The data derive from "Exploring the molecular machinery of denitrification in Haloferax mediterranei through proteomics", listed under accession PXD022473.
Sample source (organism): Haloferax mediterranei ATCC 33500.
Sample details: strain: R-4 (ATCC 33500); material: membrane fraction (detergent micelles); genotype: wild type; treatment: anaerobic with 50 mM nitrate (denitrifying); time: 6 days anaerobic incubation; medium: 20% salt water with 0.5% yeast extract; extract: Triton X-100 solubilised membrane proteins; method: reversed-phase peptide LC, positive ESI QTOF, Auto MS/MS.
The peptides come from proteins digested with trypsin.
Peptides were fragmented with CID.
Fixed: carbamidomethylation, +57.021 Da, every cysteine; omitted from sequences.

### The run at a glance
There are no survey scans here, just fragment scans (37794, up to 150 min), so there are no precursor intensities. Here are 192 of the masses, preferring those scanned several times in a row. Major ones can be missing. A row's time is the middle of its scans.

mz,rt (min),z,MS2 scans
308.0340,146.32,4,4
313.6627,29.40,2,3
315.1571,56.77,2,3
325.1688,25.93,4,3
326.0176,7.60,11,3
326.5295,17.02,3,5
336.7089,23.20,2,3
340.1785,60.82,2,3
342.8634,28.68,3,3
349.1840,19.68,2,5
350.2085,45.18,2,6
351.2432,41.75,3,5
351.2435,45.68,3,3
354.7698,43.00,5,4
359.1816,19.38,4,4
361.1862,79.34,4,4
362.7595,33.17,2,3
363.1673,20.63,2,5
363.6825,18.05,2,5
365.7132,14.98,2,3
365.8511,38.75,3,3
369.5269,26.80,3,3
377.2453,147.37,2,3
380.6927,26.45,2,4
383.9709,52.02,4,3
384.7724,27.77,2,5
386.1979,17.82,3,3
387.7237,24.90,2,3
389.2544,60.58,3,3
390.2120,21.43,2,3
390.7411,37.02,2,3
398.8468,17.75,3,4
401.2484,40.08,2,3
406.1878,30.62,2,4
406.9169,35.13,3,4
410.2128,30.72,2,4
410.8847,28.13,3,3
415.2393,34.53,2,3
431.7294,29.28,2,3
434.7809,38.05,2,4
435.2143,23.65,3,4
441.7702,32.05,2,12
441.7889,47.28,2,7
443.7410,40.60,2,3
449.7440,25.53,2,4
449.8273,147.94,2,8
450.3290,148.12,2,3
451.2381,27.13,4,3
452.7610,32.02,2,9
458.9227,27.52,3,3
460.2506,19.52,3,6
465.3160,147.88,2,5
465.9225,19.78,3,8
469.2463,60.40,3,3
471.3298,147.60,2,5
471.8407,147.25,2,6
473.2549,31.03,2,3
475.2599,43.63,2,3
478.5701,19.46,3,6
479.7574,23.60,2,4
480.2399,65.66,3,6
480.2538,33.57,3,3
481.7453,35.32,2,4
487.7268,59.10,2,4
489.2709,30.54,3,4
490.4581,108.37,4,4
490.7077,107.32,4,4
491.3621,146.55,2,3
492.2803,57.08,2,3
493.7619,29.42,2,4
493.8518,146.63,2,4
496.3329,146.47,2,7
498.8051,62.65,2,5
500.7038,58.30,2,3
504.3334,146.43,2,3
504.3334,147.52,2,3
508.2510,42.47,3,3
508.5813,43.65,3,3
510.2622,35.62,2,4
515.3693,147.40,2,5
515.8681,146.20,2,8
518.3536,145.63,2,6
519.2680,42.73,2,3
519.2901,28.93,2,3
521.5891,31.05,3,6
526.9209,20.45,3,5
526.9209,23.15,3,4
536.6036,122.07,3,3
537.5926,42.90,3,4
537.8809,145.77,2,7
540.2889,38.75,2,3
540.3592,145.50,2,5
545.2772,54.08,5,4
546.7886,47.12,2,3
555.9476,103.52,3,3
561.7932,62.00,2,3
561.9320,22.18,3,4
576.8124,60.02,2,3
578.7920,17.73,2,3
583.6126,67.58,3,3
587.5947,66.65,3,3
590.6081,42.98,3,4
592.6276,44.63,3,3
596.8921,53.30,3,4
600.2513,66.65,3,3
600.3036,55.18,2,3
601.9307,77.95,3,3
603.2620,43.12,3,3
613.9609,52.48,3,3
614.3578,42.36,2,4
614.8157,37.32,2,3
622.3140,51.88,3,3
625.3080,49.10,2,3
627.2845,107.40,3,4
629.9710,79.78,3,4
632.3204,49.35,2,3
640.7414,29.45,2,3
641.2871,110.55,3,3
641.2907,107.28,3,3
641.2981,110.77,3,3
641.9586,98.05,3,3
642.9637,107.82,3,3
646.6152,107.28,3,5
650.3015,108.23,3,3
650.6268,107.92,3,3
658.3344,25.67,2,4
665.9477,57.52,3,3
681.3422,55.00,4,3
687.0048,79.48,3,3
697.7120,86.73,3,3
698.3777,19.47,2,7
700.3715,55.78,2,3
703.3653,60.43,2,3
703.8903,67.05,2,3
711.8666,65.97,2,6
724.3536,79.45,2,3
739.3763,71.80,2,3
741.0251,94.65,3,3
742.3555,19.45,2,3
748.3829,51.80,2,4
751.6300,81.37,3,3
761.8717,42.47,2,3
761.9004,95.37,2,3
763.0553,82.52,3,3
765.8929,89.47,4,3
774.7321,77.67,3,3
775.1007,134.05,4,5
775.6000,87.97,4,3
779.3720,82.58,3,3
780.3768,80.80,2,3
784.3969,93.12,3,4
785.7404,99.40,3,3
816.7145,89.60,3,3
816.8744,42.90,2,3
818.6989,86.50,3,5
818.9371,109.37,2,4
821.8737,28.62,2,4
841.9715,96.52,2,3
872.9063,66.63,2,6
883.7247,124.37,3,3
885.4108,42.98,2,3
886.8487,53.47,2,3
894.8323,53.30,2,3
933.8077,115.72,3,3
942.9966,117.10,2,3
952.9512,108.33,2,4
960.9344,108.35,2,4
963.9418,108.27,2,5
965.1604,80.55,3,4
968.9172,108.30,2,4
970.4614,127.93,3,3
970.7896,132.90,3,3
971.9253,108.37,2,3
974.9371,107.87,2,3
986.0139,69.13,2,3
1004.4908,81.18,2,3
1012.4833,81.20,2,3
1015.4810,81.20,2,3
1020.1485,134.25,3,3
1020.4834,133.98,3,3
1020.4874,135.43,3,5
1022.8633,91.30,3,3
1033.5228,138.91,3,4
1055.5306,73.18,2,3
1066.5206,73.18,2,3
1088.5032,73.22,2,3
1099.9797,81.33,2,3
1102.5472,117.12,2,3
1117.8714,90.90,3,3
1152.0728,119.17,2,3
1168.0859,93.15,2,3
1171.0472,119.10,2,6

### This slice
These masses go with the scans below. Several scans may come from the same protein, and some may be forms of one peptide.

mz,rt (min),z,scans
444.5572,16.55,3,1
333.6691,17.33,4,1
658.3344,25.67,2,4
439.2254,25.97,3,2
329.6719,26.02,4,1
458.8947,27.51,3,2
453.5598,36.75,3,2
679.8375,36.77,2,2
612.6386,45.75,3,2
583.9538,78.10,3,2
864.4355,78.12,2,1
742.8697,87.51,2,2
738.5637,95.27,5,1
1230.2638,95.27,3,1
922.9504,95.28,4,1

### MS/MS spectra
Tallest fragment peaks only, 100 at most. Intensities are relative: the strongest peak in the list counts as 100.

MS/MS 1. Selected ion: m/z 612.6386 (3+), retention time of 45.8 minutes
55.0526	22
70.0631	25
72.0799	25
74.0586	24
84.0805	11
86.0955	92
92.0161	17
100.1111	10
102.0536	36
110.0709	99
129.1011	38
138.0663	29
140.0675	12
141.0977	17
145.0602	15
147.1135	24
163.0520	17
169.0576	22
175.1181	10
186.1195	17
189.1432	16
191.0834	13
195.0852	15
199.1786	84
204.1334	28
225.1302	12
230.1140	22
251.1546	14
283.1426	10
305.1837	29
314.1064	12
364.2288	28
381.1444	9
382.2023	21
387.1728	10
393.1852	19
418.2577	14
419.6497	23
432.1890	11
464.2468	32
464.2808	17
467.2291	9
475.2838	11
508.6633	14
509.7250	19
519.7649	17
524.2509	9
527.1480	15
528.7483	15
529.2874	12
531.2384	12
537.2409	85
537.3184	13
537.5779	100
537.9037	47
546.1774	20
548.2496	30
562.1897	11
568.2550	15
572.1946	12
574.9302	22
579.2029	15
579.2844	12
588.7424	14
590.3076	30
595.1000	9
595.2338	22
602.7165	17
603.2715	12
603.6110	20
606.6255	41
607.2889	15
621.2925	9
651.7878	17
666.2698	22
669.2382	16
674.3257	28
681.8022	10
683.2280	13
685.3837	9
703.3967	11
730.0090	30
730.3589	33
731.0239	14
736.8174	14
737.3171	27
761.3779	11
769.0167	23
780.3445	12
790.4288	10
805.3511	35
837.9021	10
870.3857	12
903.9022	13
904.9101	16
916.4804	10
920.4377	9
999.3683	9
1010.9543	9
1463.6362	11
Best hit: LIHGEDDEHSLDGITGK - strong
From: Extracellular solute-binding protein (rbsB-2, I3R826)
Annotated peaks: 74.0586 is y1++, 84.0805 is imm. K-NH3, 86.0955 is imm. L/I, 102.0536 is imm. E, 110.0709 is imm. H, 129.1011 is y1-H2O, 147.1135 is y1, 199.1786 is a2, 204.1334 is y2, 305.1837 is y3, 364.2288 is b3, 418.2577 is y4, 464.2468 is y9++, 475.2838 is y5, 519.7649 is y10-H2O++, 537.2409 is y15+++, 537.5779 is y15+++ isotope, 574.9302 is y16+++, 590.3076 is y6, 606.6255 is parent-H2O+++, 685.3837 is y7-H2O, 703.3967 is y7, 736.8174 is y14++, 780.3445 is b7, 790.4288 is y8, 805.3511 is y15++

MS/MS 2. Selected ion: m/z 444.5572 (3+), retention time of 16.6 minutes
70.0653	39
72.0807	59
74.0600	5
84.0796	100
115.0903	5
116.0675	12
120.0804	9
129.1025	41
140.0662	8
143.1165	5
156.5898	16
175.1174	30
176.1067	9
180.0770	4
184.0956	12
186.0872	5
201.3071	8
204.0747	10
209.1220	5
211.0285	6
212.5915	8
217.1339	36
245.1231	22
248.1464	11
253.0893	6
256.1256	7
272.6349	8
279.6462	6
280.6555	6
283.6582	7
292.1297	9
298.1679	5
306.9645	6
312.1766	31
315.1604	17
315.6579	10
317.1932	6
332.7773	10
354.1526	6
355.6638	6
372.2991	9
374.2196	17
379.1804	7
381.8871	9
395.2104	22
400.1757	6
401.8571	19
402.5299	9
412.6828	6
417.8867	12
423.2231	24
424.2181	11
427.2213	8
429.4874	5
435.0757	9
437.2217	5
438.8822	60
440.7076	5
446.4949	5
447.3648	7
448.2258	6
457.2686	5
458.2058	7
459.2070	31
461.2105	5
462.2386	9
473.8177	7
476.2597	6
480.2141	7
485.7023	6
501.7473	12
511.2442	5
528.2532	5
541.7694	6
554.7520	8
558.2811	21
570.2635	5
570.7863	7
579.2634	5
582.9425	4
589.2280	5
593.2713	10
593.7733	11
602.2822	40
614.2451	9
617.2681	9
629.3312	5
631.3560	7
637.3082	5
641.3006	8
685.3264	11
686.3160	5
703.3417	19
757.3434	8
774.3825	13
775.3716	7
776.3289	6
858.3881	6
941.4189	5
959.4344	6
Best hit: KPFTGGDAVM[+15.9949]HR - very strong
From: Extracellular solute-binding protein (rbsB-2, I3R826)
Annotated peaks: 70.0653 is imm. P, 72.0807 is imm. V, 74.0600 is imm. T, 84.0796 is imm. K-NH3, 120.0804 is imm. F, 156.5898 is y2++, 175.1174 is y1, 279.6462 is y4++, 312.1766 is y2, 315.1604 is y5++, 379.1804 is b8-NH3++, 401.8571 is y11+++, 423.2231 is parent-CH4SO+++, 437.2217 is b9++, 438.8822 is parent-NH3+++, 459.2070 is y3, 480.2141 is y9++, 501.7473 is b10-H2O++, 558.2811 is y4, 570.2635 is b11-H2O++, 579.2634 is b11++, 593.2713 is y11-H2O++, 593.7733 is y11-NH3++, 602.2822 is y11++, 629.3312 is y5, 685.3264 is b7-H2O, 686.3160 is b7-NH3, 703.3417 is b7, 757.3434 is b8-NH3, 774.3825 is b8, 858.3881 is y8, 941.4189 is y9-H2O, 959.4344 is y9

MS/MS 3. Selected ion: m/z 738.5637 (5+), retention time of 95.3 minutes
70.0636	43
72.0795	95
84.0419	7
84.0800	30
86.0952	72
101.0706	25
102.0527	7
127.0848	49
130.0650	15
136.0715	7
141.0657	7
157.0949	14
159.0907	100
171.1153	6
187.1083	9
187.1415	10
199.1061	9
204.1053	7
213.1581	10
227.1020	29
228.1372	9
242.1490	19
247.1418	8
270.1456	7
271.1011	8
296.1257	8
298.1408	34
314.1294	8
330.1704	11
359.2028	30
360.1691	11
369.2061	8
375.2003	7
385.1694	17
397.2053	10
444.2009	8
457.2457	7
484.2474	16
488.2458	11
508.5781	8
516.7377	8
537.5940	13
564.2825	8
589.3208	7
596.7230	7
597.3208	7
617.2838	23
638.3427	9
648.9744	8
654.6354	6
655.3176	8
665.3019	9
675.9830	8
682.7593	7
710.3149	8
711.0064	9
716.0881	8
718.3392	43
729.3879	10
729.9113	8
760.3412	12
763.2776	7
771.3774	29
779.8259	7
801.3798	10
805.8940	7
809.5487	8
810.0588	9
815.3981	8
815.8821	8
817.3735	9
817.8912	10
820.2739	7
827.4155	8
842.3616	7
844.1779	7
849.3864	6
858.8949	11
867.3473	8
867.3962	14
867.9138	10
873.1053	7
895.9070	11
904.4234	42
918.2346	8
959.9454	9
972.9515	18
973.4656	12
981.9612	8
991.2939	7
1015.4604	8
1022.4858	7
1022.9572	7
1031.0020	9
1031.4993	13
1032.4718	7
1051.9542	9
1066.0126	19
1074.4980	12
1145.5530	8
Best hit: TLIHGEDDEHSLDGITGK[+43.0058]VSPEAVLQWTEEPSR - weak
From: Extracellular solute-binding protein (rbsB-2, I3R826), if the peptide is right
Annotated peaks: 70.0636 is imm. P, 72.0795 is imm. V, 86.0952 is imm. L/I, 101.0706 is imm. Q, 159.0907 is imm. W, 187.1083 is VS internal, 187.1415 is a2, 199.1061 is PE-CO internal, 213.1581 is VL internal, 227.1020 is PE internal, 242.1490 is LQ internal, 298.1408 is PEA internal, 359.2028 is y3, 385.1694 is SPEA internal, 397.2053 is PEAV internal, 444.2009 is y7-NH3++, 488.2458 is y4, 516.7377 is y8++, 564.2825 is y9-H2O++, 617.2838 is y5, 654.6354 is b18+++, 665.3019 is b12-H2O++, 718.3392 is y6, 760.3412 is b14++, 771.3774 is y13++, 805.8940 is y14-H2O++, 867.3962 is b16++, 895.9070 is b17++, 904.4234 is y7, 972.9515 is b18-NH3++, 1015.4604 is y8-NH3, 1022.4858 is b19-NH3++, 1031.0020 is b19++, 1031.4993 is b19++ isotope, 1032.4718 is y8, 1066.0126 is b20-NH3++, 1074.4980 is b20++, 1145.5530 is y9

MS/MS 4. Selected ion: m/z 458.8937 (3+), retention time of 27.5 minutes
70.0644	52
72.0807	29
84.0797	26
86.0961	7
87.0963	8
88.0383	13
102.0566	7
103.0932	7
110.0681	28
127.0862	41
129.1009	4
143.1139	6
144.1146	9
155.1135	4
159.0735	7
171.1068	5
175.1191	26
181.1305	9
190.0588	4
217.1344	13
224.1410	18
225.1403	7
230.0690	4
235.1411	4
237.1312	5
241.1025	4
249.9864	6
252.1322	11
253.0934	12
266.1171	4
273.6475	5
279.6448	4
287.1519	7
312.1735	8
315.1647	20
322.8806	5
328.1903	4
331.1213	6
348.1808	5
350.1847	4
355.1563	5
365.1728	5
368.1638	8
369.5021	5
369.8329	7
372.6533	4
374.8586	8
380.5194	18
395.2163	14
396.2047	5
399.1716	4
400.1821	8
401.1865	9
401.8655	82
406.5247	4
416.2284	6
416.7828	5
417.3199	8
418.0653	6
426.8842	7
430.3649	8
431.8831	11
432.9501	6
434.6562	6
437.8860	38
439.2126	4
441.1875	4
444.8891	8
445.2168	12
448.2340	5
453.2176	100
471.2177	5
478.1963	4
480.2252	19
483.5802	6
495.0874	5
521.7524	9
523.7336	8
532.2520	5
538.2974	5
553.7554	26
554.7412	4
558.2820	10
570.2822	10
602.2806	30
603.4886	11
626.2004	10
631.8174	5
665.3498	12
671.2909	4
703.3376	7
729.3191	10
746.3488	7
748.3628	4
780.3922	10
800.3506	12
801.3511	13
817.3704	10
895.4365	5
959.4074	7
Relative to scan 2, this peptide measures about 43.01 Da heavier. Recurring here: that scan's y1, y2, y4, y4++, y5++, y9++ and y11++. Shifted by that mass: scan 2's b7 to 746.3488.
Best hit: K[+43.0058]PFTGGDAVM[+15.9949]HR - moderate or [+43.0058]-KPFTGGDAVM[+15.9949]HR - very weak
From: Extracellular solute-binding protein (rbsB-2, I3R826)
Annotated peaks under the best match: 70.0644 is imm. P, 72.0807 is imm. V, 88.0383 is imm. D, 144.1146 is a1, 175.1191 is y1, 252.1322 is b2-NH3, 279.6448 is y4++, 312.1735 is y2, 315.1647 is y5++, 395.2163 is y3-CH4SO, 401.1865 is y7++, 416.2284 is b3, 453.2176 is parent-NH3+++, 471.2177 is y9-H2O++, 480.2252 is y9++, 523.7336 is b10-NH3++, 532.2520 is b10++, 553.7554 is y10++, 558.2820 is y4, 570.2822 is y11-CH4SO++, 602.2806 is y11++, 729.3191 is b7-NH3, 746.3488 is b7, 800.3506 is b8-NH3, 817.3704 is b8, 895.4365 is y9-CH4SO

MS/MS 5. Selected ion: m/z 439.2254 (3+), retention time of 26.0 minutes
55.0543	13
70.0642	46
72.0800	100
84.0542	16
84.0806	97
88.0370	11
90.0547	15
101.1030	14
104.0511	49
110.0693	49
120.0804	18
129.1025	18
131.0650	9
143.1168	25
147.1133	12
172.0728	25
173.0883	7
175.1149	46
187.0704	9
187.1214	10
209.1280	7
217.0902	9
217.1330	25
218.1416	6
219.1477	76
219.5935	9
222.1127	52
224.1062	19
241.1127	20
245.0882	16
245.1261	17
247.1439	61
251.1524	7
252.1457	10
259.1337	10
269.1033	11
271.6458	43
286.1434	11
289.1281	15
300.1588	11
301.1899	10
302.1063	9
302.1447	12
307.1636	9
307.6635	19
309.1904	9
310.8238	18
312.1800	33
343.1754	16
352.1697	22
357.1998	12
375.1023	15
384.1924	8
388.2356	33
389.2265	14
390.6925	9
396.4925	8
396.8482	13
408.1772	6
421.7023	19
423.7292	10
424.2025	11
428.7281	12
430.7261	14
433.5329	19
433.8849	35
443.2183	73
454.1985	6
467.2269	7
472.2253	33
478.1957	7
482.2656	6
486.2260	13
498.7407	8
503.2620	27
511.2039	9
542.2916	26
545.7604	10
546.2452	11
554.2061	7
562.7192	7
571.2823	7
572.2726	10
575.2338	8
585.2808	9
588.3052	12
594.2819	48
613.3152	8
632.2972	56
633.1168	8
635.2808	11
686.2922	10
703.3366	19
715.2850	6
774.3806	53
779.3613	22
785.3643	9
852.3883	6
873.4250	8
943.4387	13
Compared with scan 2, this peptide measures about 16.00 Da lighter. Recurring here: that scan's b7, b8 and y2. Shifted by that mass, divided by the ion's charge: that scan's y3 to 443.2183, y4 to 542.2916, y4++ to 271.6458, y5++ to 307.1636, y9 to 943.4387.
Best hit: KPFTGGDAVMHR - very strong
From: Extracellular solute-binding protein (rbsB-2, I3R826)
Annotated peaks: 70.0642 is imm. P, 72.0800 is imm. V, 84.0806 is imm. K-NH3, 104.0511 is imm. M, 110.0693 is imm. H, 120.0804 is imm. F, 209.1280 is b2-NH3, 222.1127 is y3++, 271.6458 is y4++, 286.1434 is b6-NH3++, 307.1636 is y5++, 312.1800 is y2, 343.1754 is b7-H2O++, 352.1697 is b7++, 421.7023 is y8++, 443.2183 is y3, 472.2253 is y9++, 542.2916 is y4, 545.7604 is y10++, 571.2823 is b11++, 585.2808 is y11-H2O++, 588.3052 is b6, 594.2819 is y11++, 613.3152 is y5, 703.3366 is b7, 774.3806 is b8, 785.3643 is y7, 943.4387 is y9

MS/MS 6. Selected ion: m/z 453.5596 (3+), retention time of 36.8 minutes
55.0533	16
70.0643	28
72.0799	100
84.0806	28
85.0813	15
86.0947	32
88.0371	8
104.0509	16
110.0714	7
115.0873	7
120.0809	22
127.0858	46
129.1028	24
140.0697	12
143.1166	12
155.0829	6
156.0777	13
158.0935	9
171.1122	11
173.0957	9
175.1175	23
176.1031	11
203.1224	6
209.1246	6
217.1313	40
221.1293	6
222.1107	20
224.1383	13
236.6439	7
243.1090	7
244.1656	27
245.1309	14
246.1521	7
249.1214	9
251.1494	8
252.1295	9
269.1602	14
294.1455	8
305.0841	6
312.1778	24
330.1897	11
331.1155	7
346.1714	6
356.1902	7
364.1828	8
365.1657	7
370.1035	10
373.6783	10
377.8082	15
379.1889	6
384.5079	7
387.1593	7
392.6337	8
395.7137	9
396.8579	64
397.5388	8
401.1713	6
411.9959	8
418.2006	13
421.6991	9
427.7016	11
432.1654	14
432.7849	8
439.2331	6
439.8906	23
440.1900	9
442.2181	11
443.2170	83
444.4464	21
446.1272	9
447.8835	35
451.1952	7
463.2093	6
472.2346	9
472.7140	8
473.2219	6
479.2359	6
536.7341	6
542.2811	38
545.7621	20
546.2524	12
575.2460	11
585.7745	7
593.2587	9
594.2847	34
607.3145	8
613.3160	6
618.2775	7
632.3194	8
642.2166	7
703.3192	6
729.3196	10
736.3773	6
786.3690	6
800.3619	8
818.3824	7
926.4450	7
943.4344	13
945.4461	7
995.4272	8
Against scan 5, the neutral mass is about 43.00 Da heavier. Recurring here: that scan's y3, y3++, y4, y5, y8++, y9, y10++ and y11++. Moved by the same mass, divided by the ion's charge: scan 5's b7++ to 373.6783.
Best hit: K[+43.0058]PFTGGDAVMHR - moderate or [+43.0058]-KPFTGGDAVMHR - very weak
From: Extracellular solute-binding protein (rbsB-2, I3R826)
Annotated peaks under the best match: 70.0643 is imm. P, 72.0799 is imm. V, 104.0509 is imm. M, 110.0714 is imm. H, 120.0809 is imm. F, 158.0935 is y1-NH3, 175.1175 is y1, 222.1107 is y3++, 251.1494 is b2-H2O, 252.1295 is b2-NH3, 269.1602 is b2, 312.1778 is y2, 365.1657 is b7-NH3++, 373.6783 is b7++, 421.6991 is y8++, 443.2170 is y3, 447.8835 is parent-NH3+++, 542.2811 is y4, 545.7621 is y10++, 575.2460 is PFTGGD internal, 585.7745 is y11-NH3++, 594.2847 is y11++, 613.3160 is y5, 729.3196 is b7-NH3, 800.3619 is b8-NH3, 943.4344 is y9

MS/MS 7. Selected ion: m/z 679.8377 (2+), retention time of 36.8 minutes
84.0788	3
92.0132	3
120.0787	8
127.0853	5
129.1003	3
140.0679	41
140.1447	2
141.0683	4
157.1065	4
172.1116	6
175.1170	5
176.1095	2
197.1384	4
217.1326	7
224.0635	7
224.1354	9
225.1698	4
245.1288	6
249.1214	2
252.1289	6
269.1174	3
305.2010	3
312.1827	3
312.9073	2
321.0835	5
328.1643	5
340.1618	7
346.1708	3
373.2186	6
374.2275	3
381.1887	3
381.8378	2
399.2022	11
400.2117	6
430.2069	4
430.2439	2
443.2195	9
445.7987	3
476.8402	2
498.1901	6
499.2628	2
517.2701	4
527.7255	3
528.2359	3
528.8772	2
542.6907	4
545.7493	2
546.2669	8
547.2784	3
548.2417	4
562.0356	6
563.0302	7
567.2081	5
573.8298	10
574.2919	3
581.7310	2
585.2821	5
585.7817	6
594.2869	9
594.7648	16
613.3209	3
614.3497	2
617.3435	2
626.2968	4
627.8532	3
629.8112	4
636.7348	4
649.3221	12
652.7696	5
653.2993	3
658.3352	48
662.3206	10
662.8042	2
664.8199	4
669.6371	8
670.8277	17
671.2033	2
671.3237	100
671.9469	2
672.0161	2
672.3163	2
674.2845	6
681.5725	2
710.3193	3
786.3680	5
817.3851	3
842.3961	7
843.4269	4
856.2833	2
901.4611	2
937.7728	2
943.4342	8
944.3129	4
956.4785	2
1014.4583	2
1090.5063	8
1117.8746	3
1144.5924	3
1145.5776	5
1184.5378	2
Relative to scan 5, the neutral mass is about 43.01 Da heavier. The peaks in common include scan 5's y2, y3, y5, y9, y10++ and y11++. Moved by the same mass: scan 5's b8 to 817.3851.
Best hit: K[+43.0058]PFTGGDAVMHR - strong
From: Extracellular solute-binding protein (rbsB-2, I3R826)
Annotated peaks: 120.0787 is imm. F, 157.1065 is y1-H2O, 175.1170 is y1, 312.1827 is y2, 399.2022 is b3-NH3, 443.2195 is y3, 499.2628 is b4-H2O, 517.2701 is b4, 545.7493 is y10++, 574.2919 is b5, 585.2821 is y11-H2O++, 585.7817 is y11-NH3++, 594.2869 is y11++, 613.3209 is y5, 670.8277 is parent-H2O++, 671.3237 is parent-NH3++, 817.3851 is b8, 842.3961 is y8, 943.4342 is y9, 1090.5063 is y10, 1184.5378 is b11

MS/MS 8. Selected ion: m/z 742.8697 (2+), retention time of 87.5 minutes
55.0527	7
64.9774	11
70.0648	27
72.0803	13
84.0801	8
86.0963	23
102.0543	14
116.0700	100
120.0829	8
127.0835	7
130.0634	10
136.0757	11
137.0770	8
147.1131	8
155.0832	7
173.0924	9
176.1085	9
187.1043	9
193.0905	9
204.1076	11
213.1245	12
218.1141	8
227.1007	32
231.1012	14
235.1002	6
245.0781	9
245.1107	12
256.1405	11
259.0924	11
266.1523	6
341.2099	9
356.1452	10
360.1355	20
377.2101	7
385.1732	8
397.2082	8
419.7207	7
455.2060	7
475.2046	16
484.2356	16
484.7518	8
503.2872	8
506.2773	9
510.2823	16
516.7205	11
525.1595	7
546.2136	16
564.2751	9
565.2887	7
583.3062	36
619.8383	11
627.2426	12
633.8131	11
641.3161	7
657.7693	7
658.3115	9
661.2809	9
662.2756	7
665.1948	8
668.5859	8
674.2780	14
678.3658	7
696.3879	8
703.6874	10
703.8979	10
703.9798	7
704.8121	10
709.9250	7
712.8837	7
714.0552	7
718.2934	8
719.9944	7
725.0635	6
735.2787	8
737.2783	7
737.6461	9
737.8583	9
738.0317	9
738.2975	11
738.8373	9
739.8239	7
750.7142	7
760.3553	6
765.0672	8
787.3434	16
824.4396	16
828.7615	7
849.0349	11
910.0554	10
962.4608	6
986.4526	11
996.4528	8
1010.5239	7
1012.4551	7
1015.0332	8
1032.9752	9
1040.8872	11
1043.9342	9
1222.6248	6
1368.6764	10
Best hit: VSPEAVLQWTEEP - very strong
From: Extracellular solute-binding protein (rbsB-2, I3R826)
Annotated peaks: 70.0648 is imm. P, 72.0803 is imm. V, 86.0963 is imm. L/I, 102.0543 is imm. E, 116.0700 is y1, 187.1043 is b2, 227.1007 is y2-H2O, 245.1107 is y2, 266.1523 is b3-H2O, 356.1452 is y3-H2O, 360.1355 is TEE internal, 397.2082 is PEAV internal, 475.2046 is y4, 484.2356 is b5, 546.2136 is WTEE internal, 565.2887 is b6-H2O, 583.3062 is b6, 661.2809 is y5, 678.3658 is b7-H2O, 696.3879 is b7, 824.4396 is b8, 1010.5239 is b9, 1222.6248 is b11-H2O

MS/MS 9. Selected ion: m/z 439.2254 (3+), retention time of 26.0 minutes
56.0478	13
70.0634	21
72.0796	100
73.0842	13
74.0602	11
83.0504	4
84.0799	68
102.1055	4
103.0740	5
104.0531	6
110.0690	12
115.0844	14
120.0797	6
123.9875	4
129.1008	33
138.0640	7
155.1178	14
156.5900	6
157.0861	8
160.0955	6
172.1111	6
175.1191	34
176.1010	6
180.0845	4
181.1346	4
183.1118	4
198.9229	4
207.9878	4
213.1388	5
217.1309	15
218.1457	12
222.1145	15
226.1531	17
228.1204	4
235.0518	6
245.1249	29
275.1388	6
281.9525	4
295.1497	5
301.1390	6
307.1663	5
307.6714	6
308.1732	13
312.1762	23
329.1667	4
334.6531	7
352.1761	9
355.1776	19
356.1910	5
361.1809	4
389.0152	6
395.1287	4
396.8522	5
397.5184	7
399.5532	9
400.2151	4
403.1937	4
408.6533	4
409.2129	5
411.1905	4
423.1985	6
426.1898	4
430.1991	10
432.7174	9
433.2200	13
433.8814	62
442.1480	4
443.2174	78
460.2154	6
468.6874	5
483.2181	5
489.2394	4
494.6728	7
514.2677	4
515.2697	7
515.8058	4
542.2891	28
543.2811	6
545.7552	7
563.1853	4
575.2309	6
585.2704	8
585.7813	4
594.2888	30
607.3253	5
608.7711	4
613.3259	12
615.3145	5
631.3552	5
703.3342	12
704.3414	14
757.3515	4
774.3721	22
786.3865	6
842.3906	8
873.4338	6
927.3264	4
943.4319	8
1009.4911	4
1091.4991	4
The same precursor as scan 5 and at about the same time. The peaks in common include scan 5's y3, y3++, y4, y5, y5++, y9, y10++ and y11++.
Best hit: KPFTGGDAVMHR - very strong
From: Extracellular solute-binding protein (rbsB-2, I3R826)
Annotated peaks: 70.0634 is imm. P, 72.0796 is imm. V, 73.0842 is imm. V isotope, 74.0602 is imm. T, 84.0799 is imm. K-NH3, 104.0531 is imm. M, 110.0690 is imm. H, 120.0797 is imm. F, 156.5900 is y2++, 175.1191 is y1, 222.1145 is y3++, 226.1531 is b2, 295.1497 is y2-NH3, 307.1663 is y5++, 312.1762 is y2, 352.1761 is b7++, 356.1910 is b3-NH3, 403.1937 is PFTG internal, 426.1898 is y3-NH3, 433.2200 is parent-H2O+++, 443.2174 is y3, 460.2154 is PFTGG internal, 514.2677 is b5-NH3, 542.2891 is y4, 545.7552 is y10++, 585.2704 is y11-H2O++, 585.7813 is y11-NH3++, 594.2888 is y11++, 613.3259 is y5, 703.3342 is b7, 757.3515 is b8-NH3, 774.3721 is b8, 842.3906 is y8, 873.4338 is b9, 943.4319 is y9

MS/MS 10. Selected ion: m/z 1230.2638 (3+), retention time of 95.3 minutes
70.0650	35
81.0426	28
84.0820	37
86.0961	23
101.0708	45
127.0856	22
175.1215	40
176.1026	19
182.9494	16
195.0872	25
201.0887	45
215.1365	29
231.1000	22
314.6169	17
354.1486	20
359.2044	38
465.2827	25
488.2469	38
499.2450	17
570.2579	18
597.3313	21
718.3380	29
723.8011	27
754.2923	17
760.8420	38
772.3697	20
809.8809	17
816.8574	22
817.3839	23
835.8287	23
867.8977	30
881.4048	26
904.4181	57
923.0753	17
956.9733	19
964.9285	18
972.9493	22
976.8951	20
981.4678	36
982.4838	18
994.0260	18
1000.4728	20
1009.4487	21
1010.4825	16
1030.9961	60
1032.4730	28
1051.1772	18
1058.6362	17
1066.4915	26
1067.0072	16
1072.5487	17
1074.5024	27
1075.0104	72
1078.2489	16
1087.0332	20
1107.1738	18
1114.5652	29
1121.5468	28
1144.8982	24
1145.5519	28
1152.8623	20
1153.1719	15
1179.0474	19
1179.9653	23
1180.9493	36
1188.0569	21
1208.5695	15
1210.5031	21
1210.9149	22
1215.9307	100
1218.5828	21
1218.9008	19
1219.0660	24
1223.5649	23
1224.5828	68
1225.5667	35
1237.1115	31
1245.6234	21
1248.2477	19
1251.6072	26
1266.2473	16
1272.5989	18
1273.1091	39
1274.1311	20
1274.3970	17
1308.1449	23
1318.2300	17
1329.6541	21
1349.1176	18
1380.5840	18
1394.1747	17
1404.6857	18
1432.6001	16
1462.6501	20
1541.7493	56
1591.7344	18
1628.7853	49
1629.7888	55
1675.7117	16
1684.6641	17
Best hit: TLIHGEDDEHSLDGITGK[+43.0058]VSPEAVLQWTEEPSR - weak
From: Extracellular solute-binding protein (rbsB-2, I3R826), if the peptide is right
Annotated peaks: 70.0650 is imm. P, 86.0961 is imm. L/I, 101.0708 is imm. Q, 175.1215 is y1, 215.1365 is b2, 359.2044 is y3, 465.2827 is b4, 488.2469 is y4, 718.3380 is y6, 881.4048 is b8, 904.4181 is y7, 972.9493 is b18-NH3++, 981.4678 is b18++, 1030.9961 is b19++, 1032.4730 is y8, 1074.5024 is b20++, 1145.5519 is y9, 1179.0474 is b22-NH3++, 1224.5828 is parent-NH3+++, 1272.5989 is b24++, 1273.1091 is b24++ isotope, 1404.6857 is y25++, 1462.6501 is b13, 1541.7493 is y13, 1628.7853 is y14, 1629.7888 is y14 isotope

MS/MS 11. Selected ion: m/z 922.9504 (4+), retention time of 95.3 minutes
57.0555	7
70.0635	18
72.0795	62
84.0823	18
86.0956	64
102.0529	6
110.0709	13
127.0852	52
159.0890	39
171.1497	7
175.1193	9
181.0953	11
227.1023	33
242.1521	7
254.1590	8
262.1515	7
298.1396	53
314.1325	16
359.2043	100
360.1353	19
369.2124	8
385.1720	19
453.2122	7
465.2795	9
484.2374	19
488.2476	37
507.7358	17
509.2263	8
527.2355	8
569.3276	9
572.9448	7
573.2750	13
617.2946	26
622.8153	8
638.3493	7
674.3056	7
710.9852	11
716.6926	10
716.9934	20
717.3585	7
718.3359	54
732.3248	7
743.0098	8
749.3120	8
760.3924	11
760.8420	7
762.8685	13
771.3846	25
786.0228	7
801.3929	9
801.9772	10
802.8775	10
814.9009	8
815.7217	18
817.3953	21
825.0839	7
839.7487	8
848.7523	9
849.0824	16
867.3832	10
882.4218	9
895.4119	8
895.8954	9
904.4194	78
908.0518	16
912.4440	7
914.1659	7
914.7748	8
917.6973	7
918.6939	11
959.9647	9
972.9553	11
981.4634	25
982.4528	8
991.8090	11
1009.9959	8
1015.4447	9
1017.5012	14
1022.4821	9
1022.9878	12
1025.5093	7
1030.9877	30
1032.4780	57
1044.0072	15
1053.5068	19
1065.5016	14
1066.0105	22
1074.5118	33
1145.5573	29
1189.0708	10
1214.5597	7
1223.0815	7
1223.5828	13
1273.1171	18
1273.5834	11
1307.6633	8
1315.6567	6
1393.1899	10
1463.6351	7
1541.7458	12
Best hit: TLIHGEDDEHSLDGITGK[+43.0058]VSPEAVLQWTEEPSR - strong
From: Extracellular solute-binding protein (rbsB-2, I3R826)
Annotated peaks: 70.0635 is imm. P, 72.0795 is imm. V, 86.0956 is imm. L/I, 110.0709 is imm. H, 159.0890 is imm. W, 175.1193 is y1, 227.1023 is PE internal, 242.1521 is LQ internal, 262.1515 is y2, 298.1396 is PEA internal, 314.1325 is SPE internal, 359.2043 is y3, 385.1720 is SPEA internal, 453.2122 is HSLD internal, 465.2795 is b4, 488.2476 is y4, 507.7358 is y8-H2O++, 573.2750 is y9++, 617.2946 is y5, 622.8153 is y10++, 638.3493 is PEAVLQ internal, 674.3056 is b12++, 718.3359 is y6, 762.8685 is y13-NH3++, 771.3846 is y13++, 814.9009 is y14++, 815.7217 is b23+++, 848.7523 is b24+++, 849.0824 is b24+++ isotope, 904.4194 is y7, 918.6939 is parent-NH3++++, 972.9553 is b18-NH3++, 981.4634 is b18++, 1015.4447 is y8-NH3, 1022.4821 is b19-NH3++, 1022.9878 is b19-NH3++ isotope, 1030.9877 is b19++, 1032.4780 is y8, 1065.5016 is b20-H2O++, 1066.0105 is b20-NH3++, 1074.5118 is b20++, 1145.5573 is y9, 1214.5597 is b23-NH3++, 1223.0815 is b23++, 1223.5828 is b23++ isotope, 1315.6567 is y11, 1393.1899 is b26++, 1541.7458 is y13

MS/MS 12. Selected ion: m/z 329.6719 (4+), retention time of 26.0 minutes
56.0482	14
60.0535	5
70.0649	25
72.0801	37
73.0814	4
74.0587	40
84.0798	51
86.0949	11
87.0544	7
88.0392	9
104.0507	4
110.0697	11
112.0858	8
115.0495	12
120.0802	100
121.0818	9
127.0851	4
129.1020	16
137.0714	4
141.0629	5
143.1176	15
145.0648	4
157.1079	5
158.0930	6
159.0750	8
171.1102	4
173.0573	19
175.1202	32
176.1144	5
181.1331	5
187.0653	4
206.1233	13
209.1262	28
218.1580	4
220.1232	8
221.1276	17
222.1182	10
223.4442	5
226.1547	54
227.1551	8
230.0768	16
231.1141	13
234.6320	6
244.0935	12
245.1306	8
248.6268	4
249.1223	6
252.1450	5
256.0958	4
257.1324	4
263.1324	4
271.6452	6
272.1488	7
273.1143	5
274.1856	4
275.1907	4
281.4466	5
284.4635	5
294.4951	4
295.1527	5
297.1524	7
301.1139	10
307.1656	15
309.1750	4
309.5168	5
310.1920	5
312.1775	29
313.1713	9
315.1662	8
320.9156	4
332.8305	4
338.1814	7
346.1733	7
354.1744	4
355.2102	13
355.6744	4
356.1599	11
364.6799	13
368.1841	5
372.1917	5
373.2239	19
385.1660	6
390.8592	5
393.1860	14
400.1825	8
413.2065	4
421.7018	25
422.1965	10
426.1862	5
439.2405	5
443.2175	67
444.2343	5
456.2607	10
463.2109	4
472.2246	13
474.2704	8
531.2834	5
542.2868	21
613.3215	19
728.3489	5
The same neutral mass as scan 5, in a different charge state and at about the same time. Shared peaks include scan 5's y2, y3, y4, y4++, y5, y5++, y8++ and y9++.
Best hit: KPFTGGDAVMHR - very strong
From: Extracellular solute-binding protein (rbsB-2, I3R826)
Annotated peaks: 70.0649 is imm. P, 72.0801 is imm. V, 74.0587 is imm. T, 84.0798 is imm. K-NH3, 87.0544 is GG-CO internal, 88.0392 is imm. D, 104.0507 is imm. M, 110.0697 is imm. H, 112.0858 is imm. R-NH3, 115.0495 is GG internal, 120.0802 is imm. F, 121.0818 is imm. F isotope, 157.1079 is y1-H2O, 158.0930 is y1-NH3, 159.0750 is TG internal, 173.0573 is GD internal, 175.1202 is y1, 209.1262 is b2-NH3, 221.1276 is FT-CO internal, 226.1547 is b2, 230.0768 is GGD internal, 231.1141 is VM internal, 244.0935 is GDA internal, 245.1306 is PF internal, 249.1223 is FT internal, 263.1324 is y4-NH3++, 271.6452 is y4++, 295.1527 is y2-NH3, 301.1139 is GGDA internal, 307.1656 is y5++, 312.1775 is y2, 346.1733 is PFT internal, 355.2102 is b3-H2O, 355.6744 is y6-H2O++, 356.1599 is y6-NH3++, 364.6799 is y6++, 373.2239 is b3, 393.1860 is y7++, 421.7018 is y8++, 426.1862 is y3-NH3, 443.2175 is y3, 456.2607 is b4-H2O, 472.2246 is y9++, 474.2704 is b4, 542.2868 is y4, 613.3215 is y5, 728.3489 is y6

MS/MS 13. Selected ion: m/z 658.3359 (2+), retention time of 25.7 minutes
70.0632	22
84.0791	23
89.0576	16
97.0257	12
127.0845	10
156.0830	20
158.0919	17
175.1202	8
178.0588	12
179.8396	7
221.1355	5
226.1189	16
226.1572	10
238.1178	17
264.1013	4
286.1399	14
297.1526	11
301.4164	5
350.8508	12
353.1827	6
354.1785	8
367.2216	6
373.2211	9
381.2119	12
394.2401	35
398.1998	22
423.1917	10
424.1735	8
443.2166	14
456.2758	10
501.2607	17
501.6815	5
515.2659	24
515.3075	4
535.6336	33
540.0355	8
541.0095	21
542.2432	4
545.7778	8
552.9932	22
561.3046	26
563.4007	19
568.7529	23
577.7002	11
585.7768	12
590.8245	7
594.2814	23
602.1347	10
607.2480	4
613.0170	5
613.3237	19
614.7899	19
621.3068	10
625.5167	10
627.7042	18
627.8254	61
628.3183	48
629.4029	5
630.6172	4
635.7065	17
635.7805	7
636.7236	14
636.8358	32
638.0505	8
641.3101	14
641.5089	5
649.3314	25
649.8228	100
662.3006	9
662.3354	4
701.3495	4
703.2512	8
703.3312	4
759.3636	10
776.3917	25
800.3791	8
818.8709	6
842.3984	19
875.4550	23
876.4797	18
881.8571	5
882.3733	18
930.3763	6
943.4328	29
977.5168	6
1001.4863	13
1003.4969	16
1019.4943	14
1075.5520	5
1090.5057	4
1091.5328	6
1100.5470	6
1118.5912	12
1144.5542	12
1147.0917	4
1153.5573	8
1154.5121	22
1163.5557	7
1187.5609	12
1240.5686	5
The same neutral mass as scan 12, in a different charge state and at about the same time. Shared peaks include that scan's b2, b3, y1, y3 and y5.
Best hit: KPFTGGDAVMHR - very strong
From: Extracellular solute-binding protein (rbsB-2, I3R826)
Annotated peaks: 70.0632 is imm. P, 84.0791 is imm. K-NH3, 158.0919 is y1-NH3, 175.1202 is y1, 226.1572 is b2, 286.1399 is DAV internal, 373.2211 is b3, 443.2166 is y3, 585.7768 is y11-NH3++, 594.2814 is y11++, 613.3237 is y5, 649.3314 is parent-H2O++, 649.8228 is parent-NH3++, 703.3312 is b7, 842.3984 is y8, 943.4328 is y9, 1090.5057 is y10, 1187.5609 is y11

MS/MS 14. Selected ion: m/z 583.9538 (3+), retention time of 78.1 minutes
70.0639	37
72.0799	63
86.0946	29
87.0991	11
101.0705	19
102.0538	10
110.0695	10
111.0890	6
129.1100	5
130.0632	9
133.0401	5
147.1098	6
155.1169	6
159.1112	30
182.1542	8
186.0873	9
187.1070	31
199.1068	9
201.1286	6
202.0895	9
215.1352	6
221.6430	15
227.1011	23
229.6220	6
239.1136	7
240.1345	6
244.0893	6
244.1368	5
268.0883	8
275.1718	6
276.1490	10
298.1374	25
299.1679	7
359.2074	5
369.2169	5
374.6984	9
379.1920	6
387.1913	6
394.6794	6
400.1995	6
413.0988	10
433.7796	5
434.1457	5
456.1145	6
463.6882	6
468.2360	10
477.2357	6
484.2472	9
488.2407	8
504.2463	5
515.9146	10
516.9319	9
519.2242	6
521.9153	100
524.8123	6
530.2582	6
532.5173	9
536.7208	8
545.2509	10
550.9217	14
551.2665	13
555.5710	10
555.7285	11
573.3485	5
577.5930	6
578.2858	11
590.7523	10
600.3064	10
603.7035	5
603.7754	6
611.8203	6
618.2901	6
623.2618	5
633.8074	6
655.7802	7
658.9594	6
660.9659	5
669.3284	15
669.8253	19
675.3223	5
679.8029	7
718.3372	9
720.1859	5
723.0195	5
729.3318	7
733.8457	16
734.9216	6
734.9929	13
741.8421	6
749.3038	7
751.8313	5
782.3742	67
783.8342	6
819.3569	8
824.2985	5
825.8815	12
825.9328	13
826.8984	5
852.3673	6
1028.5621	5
Best hit: VSPEAVLQWTEEPSR with a sodium ion in place of a proton (+21.982 Da) (unlocalised) - strong
From: Extracellular solute-binding protein (rbsB-2, I3R826)
Annotated peaks: 70.0639 is imm. P, 72.0799 is imm. V, 86.0946 is imm. L/I, 101.0705 is imm. Q, 102.0538 is imm. E, 159.1112 is a2, 187.1070 is b2, 244.1368 is y2-H2O, 298.1374 is PEA internal, 359.2074 is y3, 484.2472 is b5, 488.2407 is y4, 519.2242 is y8-NH3++, 521.9153 is y13+++, 578.2858 is parent-NH3+++, 633.8074 is y10++, 669.3284 is y11++, 669.8253 is y11++ isotope, 733.8457 is y12++, 782.3742 is y13++, 825.8815 is y14++

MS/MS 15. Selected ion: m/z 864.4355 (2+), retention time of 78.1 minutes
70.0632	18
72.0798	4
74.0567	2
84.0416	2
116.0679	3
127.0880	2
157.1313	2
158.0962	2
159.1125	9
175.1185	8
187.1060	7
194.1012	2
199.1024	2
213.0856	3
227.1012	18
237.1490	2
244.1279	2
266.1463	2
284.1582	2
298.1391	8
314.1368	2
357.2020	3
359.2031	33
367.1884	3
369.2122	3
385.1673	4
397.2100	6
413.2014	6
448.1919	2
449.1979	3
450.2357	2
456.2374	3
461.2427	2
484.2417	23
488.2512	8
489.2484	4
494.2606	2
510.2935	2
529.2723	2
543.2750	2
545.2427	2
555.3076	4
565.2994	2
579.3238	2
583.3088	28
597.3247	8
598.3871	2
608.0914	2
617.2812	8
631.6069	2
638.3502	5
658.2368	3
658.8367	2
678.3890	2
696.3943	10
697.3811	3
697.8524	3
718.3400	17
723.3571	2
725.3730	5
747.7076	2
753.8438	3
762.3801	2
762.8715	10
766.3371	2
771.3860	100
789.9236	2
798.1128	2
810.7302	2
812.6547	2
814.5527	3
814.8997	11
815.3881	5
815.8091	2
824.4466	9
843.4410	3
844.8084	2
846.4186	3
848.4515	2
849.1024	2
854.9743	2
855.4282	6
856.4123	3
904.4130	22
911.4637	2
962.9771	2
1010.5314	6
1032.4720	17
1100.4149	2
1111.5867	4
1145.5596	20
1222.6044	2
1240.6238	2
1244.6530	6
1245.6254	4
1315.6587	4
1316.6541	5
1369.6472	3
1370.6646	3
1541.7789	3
Compared with scan 14, the neutral mass is about 21.98 Da lighter. Recurring here: that scan's b2, b5, y3 and y4. Shifted by that mass, divided by the ion's charge: that scan's y13++ to 771.3860, y14++ to 814.8997.
Best hit: VSPEAVLQWTEEPSR - very strong
From: Extracellular solute-binding protein (rbsB-2, I3R826)
Annotated peaks: 70.0632 is imm. P, 72.0798 is imm. V, 159.1125 is a2, 175.1185 is y1, 187.1060 is b2, 227.1012 is PE internal, 266.1463 is b3-H2O, 284.1582 is b3, 298.1391 is PEA internal, 314.1368 is SPE internal, 359.2031 is y3, 397.2100 is PEAV internal, 413.2014 is b4, 484.2417 is b5, 488.2512 is y4, 510.2935 is PEAVL internal, 565.2994 is b6-H2O, 583.3088 is b6, 617.2812 is y5, 638.3502 is PEAVLQ internal, 678.3890 is b7-H2O, 696.3943 is b7, 718.3400 is y6, 762.3801 is y13-H2O++, 762.8715 is y13-NH3++, 771.3860 is y13++, 814.8997 is y14++, 824.4466 is b8, 855.4282 is parent-H2O++, 904.4130 is y7, 1010.5314 is b9, 1032.4720 is y8, 1111.5867 is b10, 1145.5596 is y9, 1222.6044 is b11-H2O, 1240.6238 is b11, 1315.6587 is y11, 1316.6541 is y11 isotope, 1369.6472 is b12, 1541.7789 is y13

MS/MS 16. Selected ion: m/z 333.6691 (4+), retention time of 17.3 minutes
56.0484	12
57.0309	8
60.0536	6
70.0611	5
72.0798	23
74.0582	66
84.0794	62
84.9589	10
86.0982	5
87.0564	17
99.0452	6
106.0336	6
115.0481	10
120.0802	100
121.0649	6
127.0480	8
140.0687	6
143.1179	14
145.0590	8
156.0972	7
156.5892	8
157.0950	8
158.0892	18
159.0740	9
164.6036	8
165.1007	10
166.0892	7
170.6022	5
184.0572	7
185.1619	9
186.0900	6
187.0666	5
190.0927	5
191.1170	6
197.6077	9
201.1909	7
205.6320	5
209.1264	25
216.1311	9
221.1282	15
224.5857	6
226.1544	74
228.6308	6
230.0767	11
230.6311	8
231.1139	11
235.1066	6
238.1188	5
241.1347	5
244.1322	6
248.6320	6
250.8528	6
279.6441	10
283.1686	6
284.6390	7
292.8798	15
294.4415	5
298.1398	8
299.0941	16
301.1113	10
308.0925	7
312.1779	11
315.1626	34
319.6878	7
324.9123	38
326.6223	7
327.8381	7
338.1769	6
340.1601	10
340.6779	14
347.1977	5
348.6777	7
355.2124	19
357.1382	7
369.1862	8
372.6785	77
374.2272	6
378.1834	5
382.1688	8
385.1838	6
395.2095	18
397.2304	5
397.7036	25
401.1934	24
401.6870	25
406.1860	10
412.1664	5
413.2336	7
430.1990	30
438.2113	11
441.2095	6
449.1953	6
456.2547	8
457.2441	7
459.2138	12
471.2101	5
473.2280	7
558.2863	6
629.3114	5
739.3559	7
The same neutral mass as scan 2, in a different charge state. Shared peaks include scan 2's y2, y3, y4, y4++ and y5++.
Best hit: KPFTGGDAVM[+15.9949]HR - very strong
From: Extracellular solute-binding protein (rbsB-2, I3R826)
Annotated peaks: 72.0798 is imm. V, 84.0794 is imm. K-NH3, 120.0802 is imm. F, 209.1264 is b2-NH3, 226.1544 is b2, 228.6308 is b4-H2O++, 230.0767 is GGD internal, 279.6441 is y4++, 312.1779 is y2, 315.1626 is y5++, 340.6779 is y6-CH4SO++, 355.2124 is b3-H2O, 369.1862 is y7-CH4SO++, 372.6785 is y6++, 401.1934 is y7++, 456.2547 is b4-H2O, 457.2441 is b4-NH3, 459.2138 is y3, 471.2101 is y9-H2O++, 558.2863 is y4, 629.3114 is y5

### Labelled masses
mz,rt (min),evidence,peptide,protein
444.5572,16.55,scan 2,KPFTGGDAVM[+15.9949]HR,rbsB-2
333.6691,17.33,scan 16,KPFTGGDAVM[+15.9949]HR,rbsB-2
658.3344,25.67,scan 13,KPFTGGDAVMHR,rbsB-2
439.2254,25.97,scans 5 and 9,KPFTGGDAVMHR,rbsB-2
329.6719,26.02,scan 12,KPFTGGDAVMHR,rbsB-2
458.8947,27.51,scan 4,K[+43.0058]PFTGGDAVM[+15.9949]HR (site uncertain),rbsB-2
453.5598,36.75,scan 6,K[+43.0058]PFTGGDAVMHR (site uncertain),rbsB-2
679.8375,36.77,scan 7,K[+43.0058]PFTGGDAVMHR,rbsB-2
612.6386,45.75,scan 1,LIHGEDDEHSLDGITGK,rbsB-2
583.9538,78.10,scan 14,VSPEAVLQWTEEPSR with a sodium ion in place of a proton (+21.982 Da) (unlocalised),rbsB-2
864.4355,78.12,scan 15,VSPEAVLQWTEEPSR,rbsB-2
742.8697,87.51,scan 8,VSPEAVLQWTEEP,rbsB-2
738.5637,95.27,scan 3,TLIHGEDDEHSLDGITGK[+43.0058]VSPEAVLQWTEEPSR (only a guess),"rbsB-2, if the peptide is right"
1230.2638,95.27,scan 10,TLIHGEDDEHSLDGITGK[+43.0058]VSPEAVLQWTEEPSR (only a guess),"rbsB-2, if the peptide is right"
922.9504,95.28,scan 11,TLIHGEDDEHSLDGITGK[+43.0058]VSPEAVLQWTEEPSR,rbsB-2

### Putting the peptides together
- Scans 1, 2, 4, 5, 6, 7, 8, 9, 11, 12, 13, 14, 15 and 16: 5 peptides of Extracellular solute-binding protein (rbsB-2, I3R826). These scans cover residues 293-337 of its 511 residues. Scans 3 and 10 may belong here too.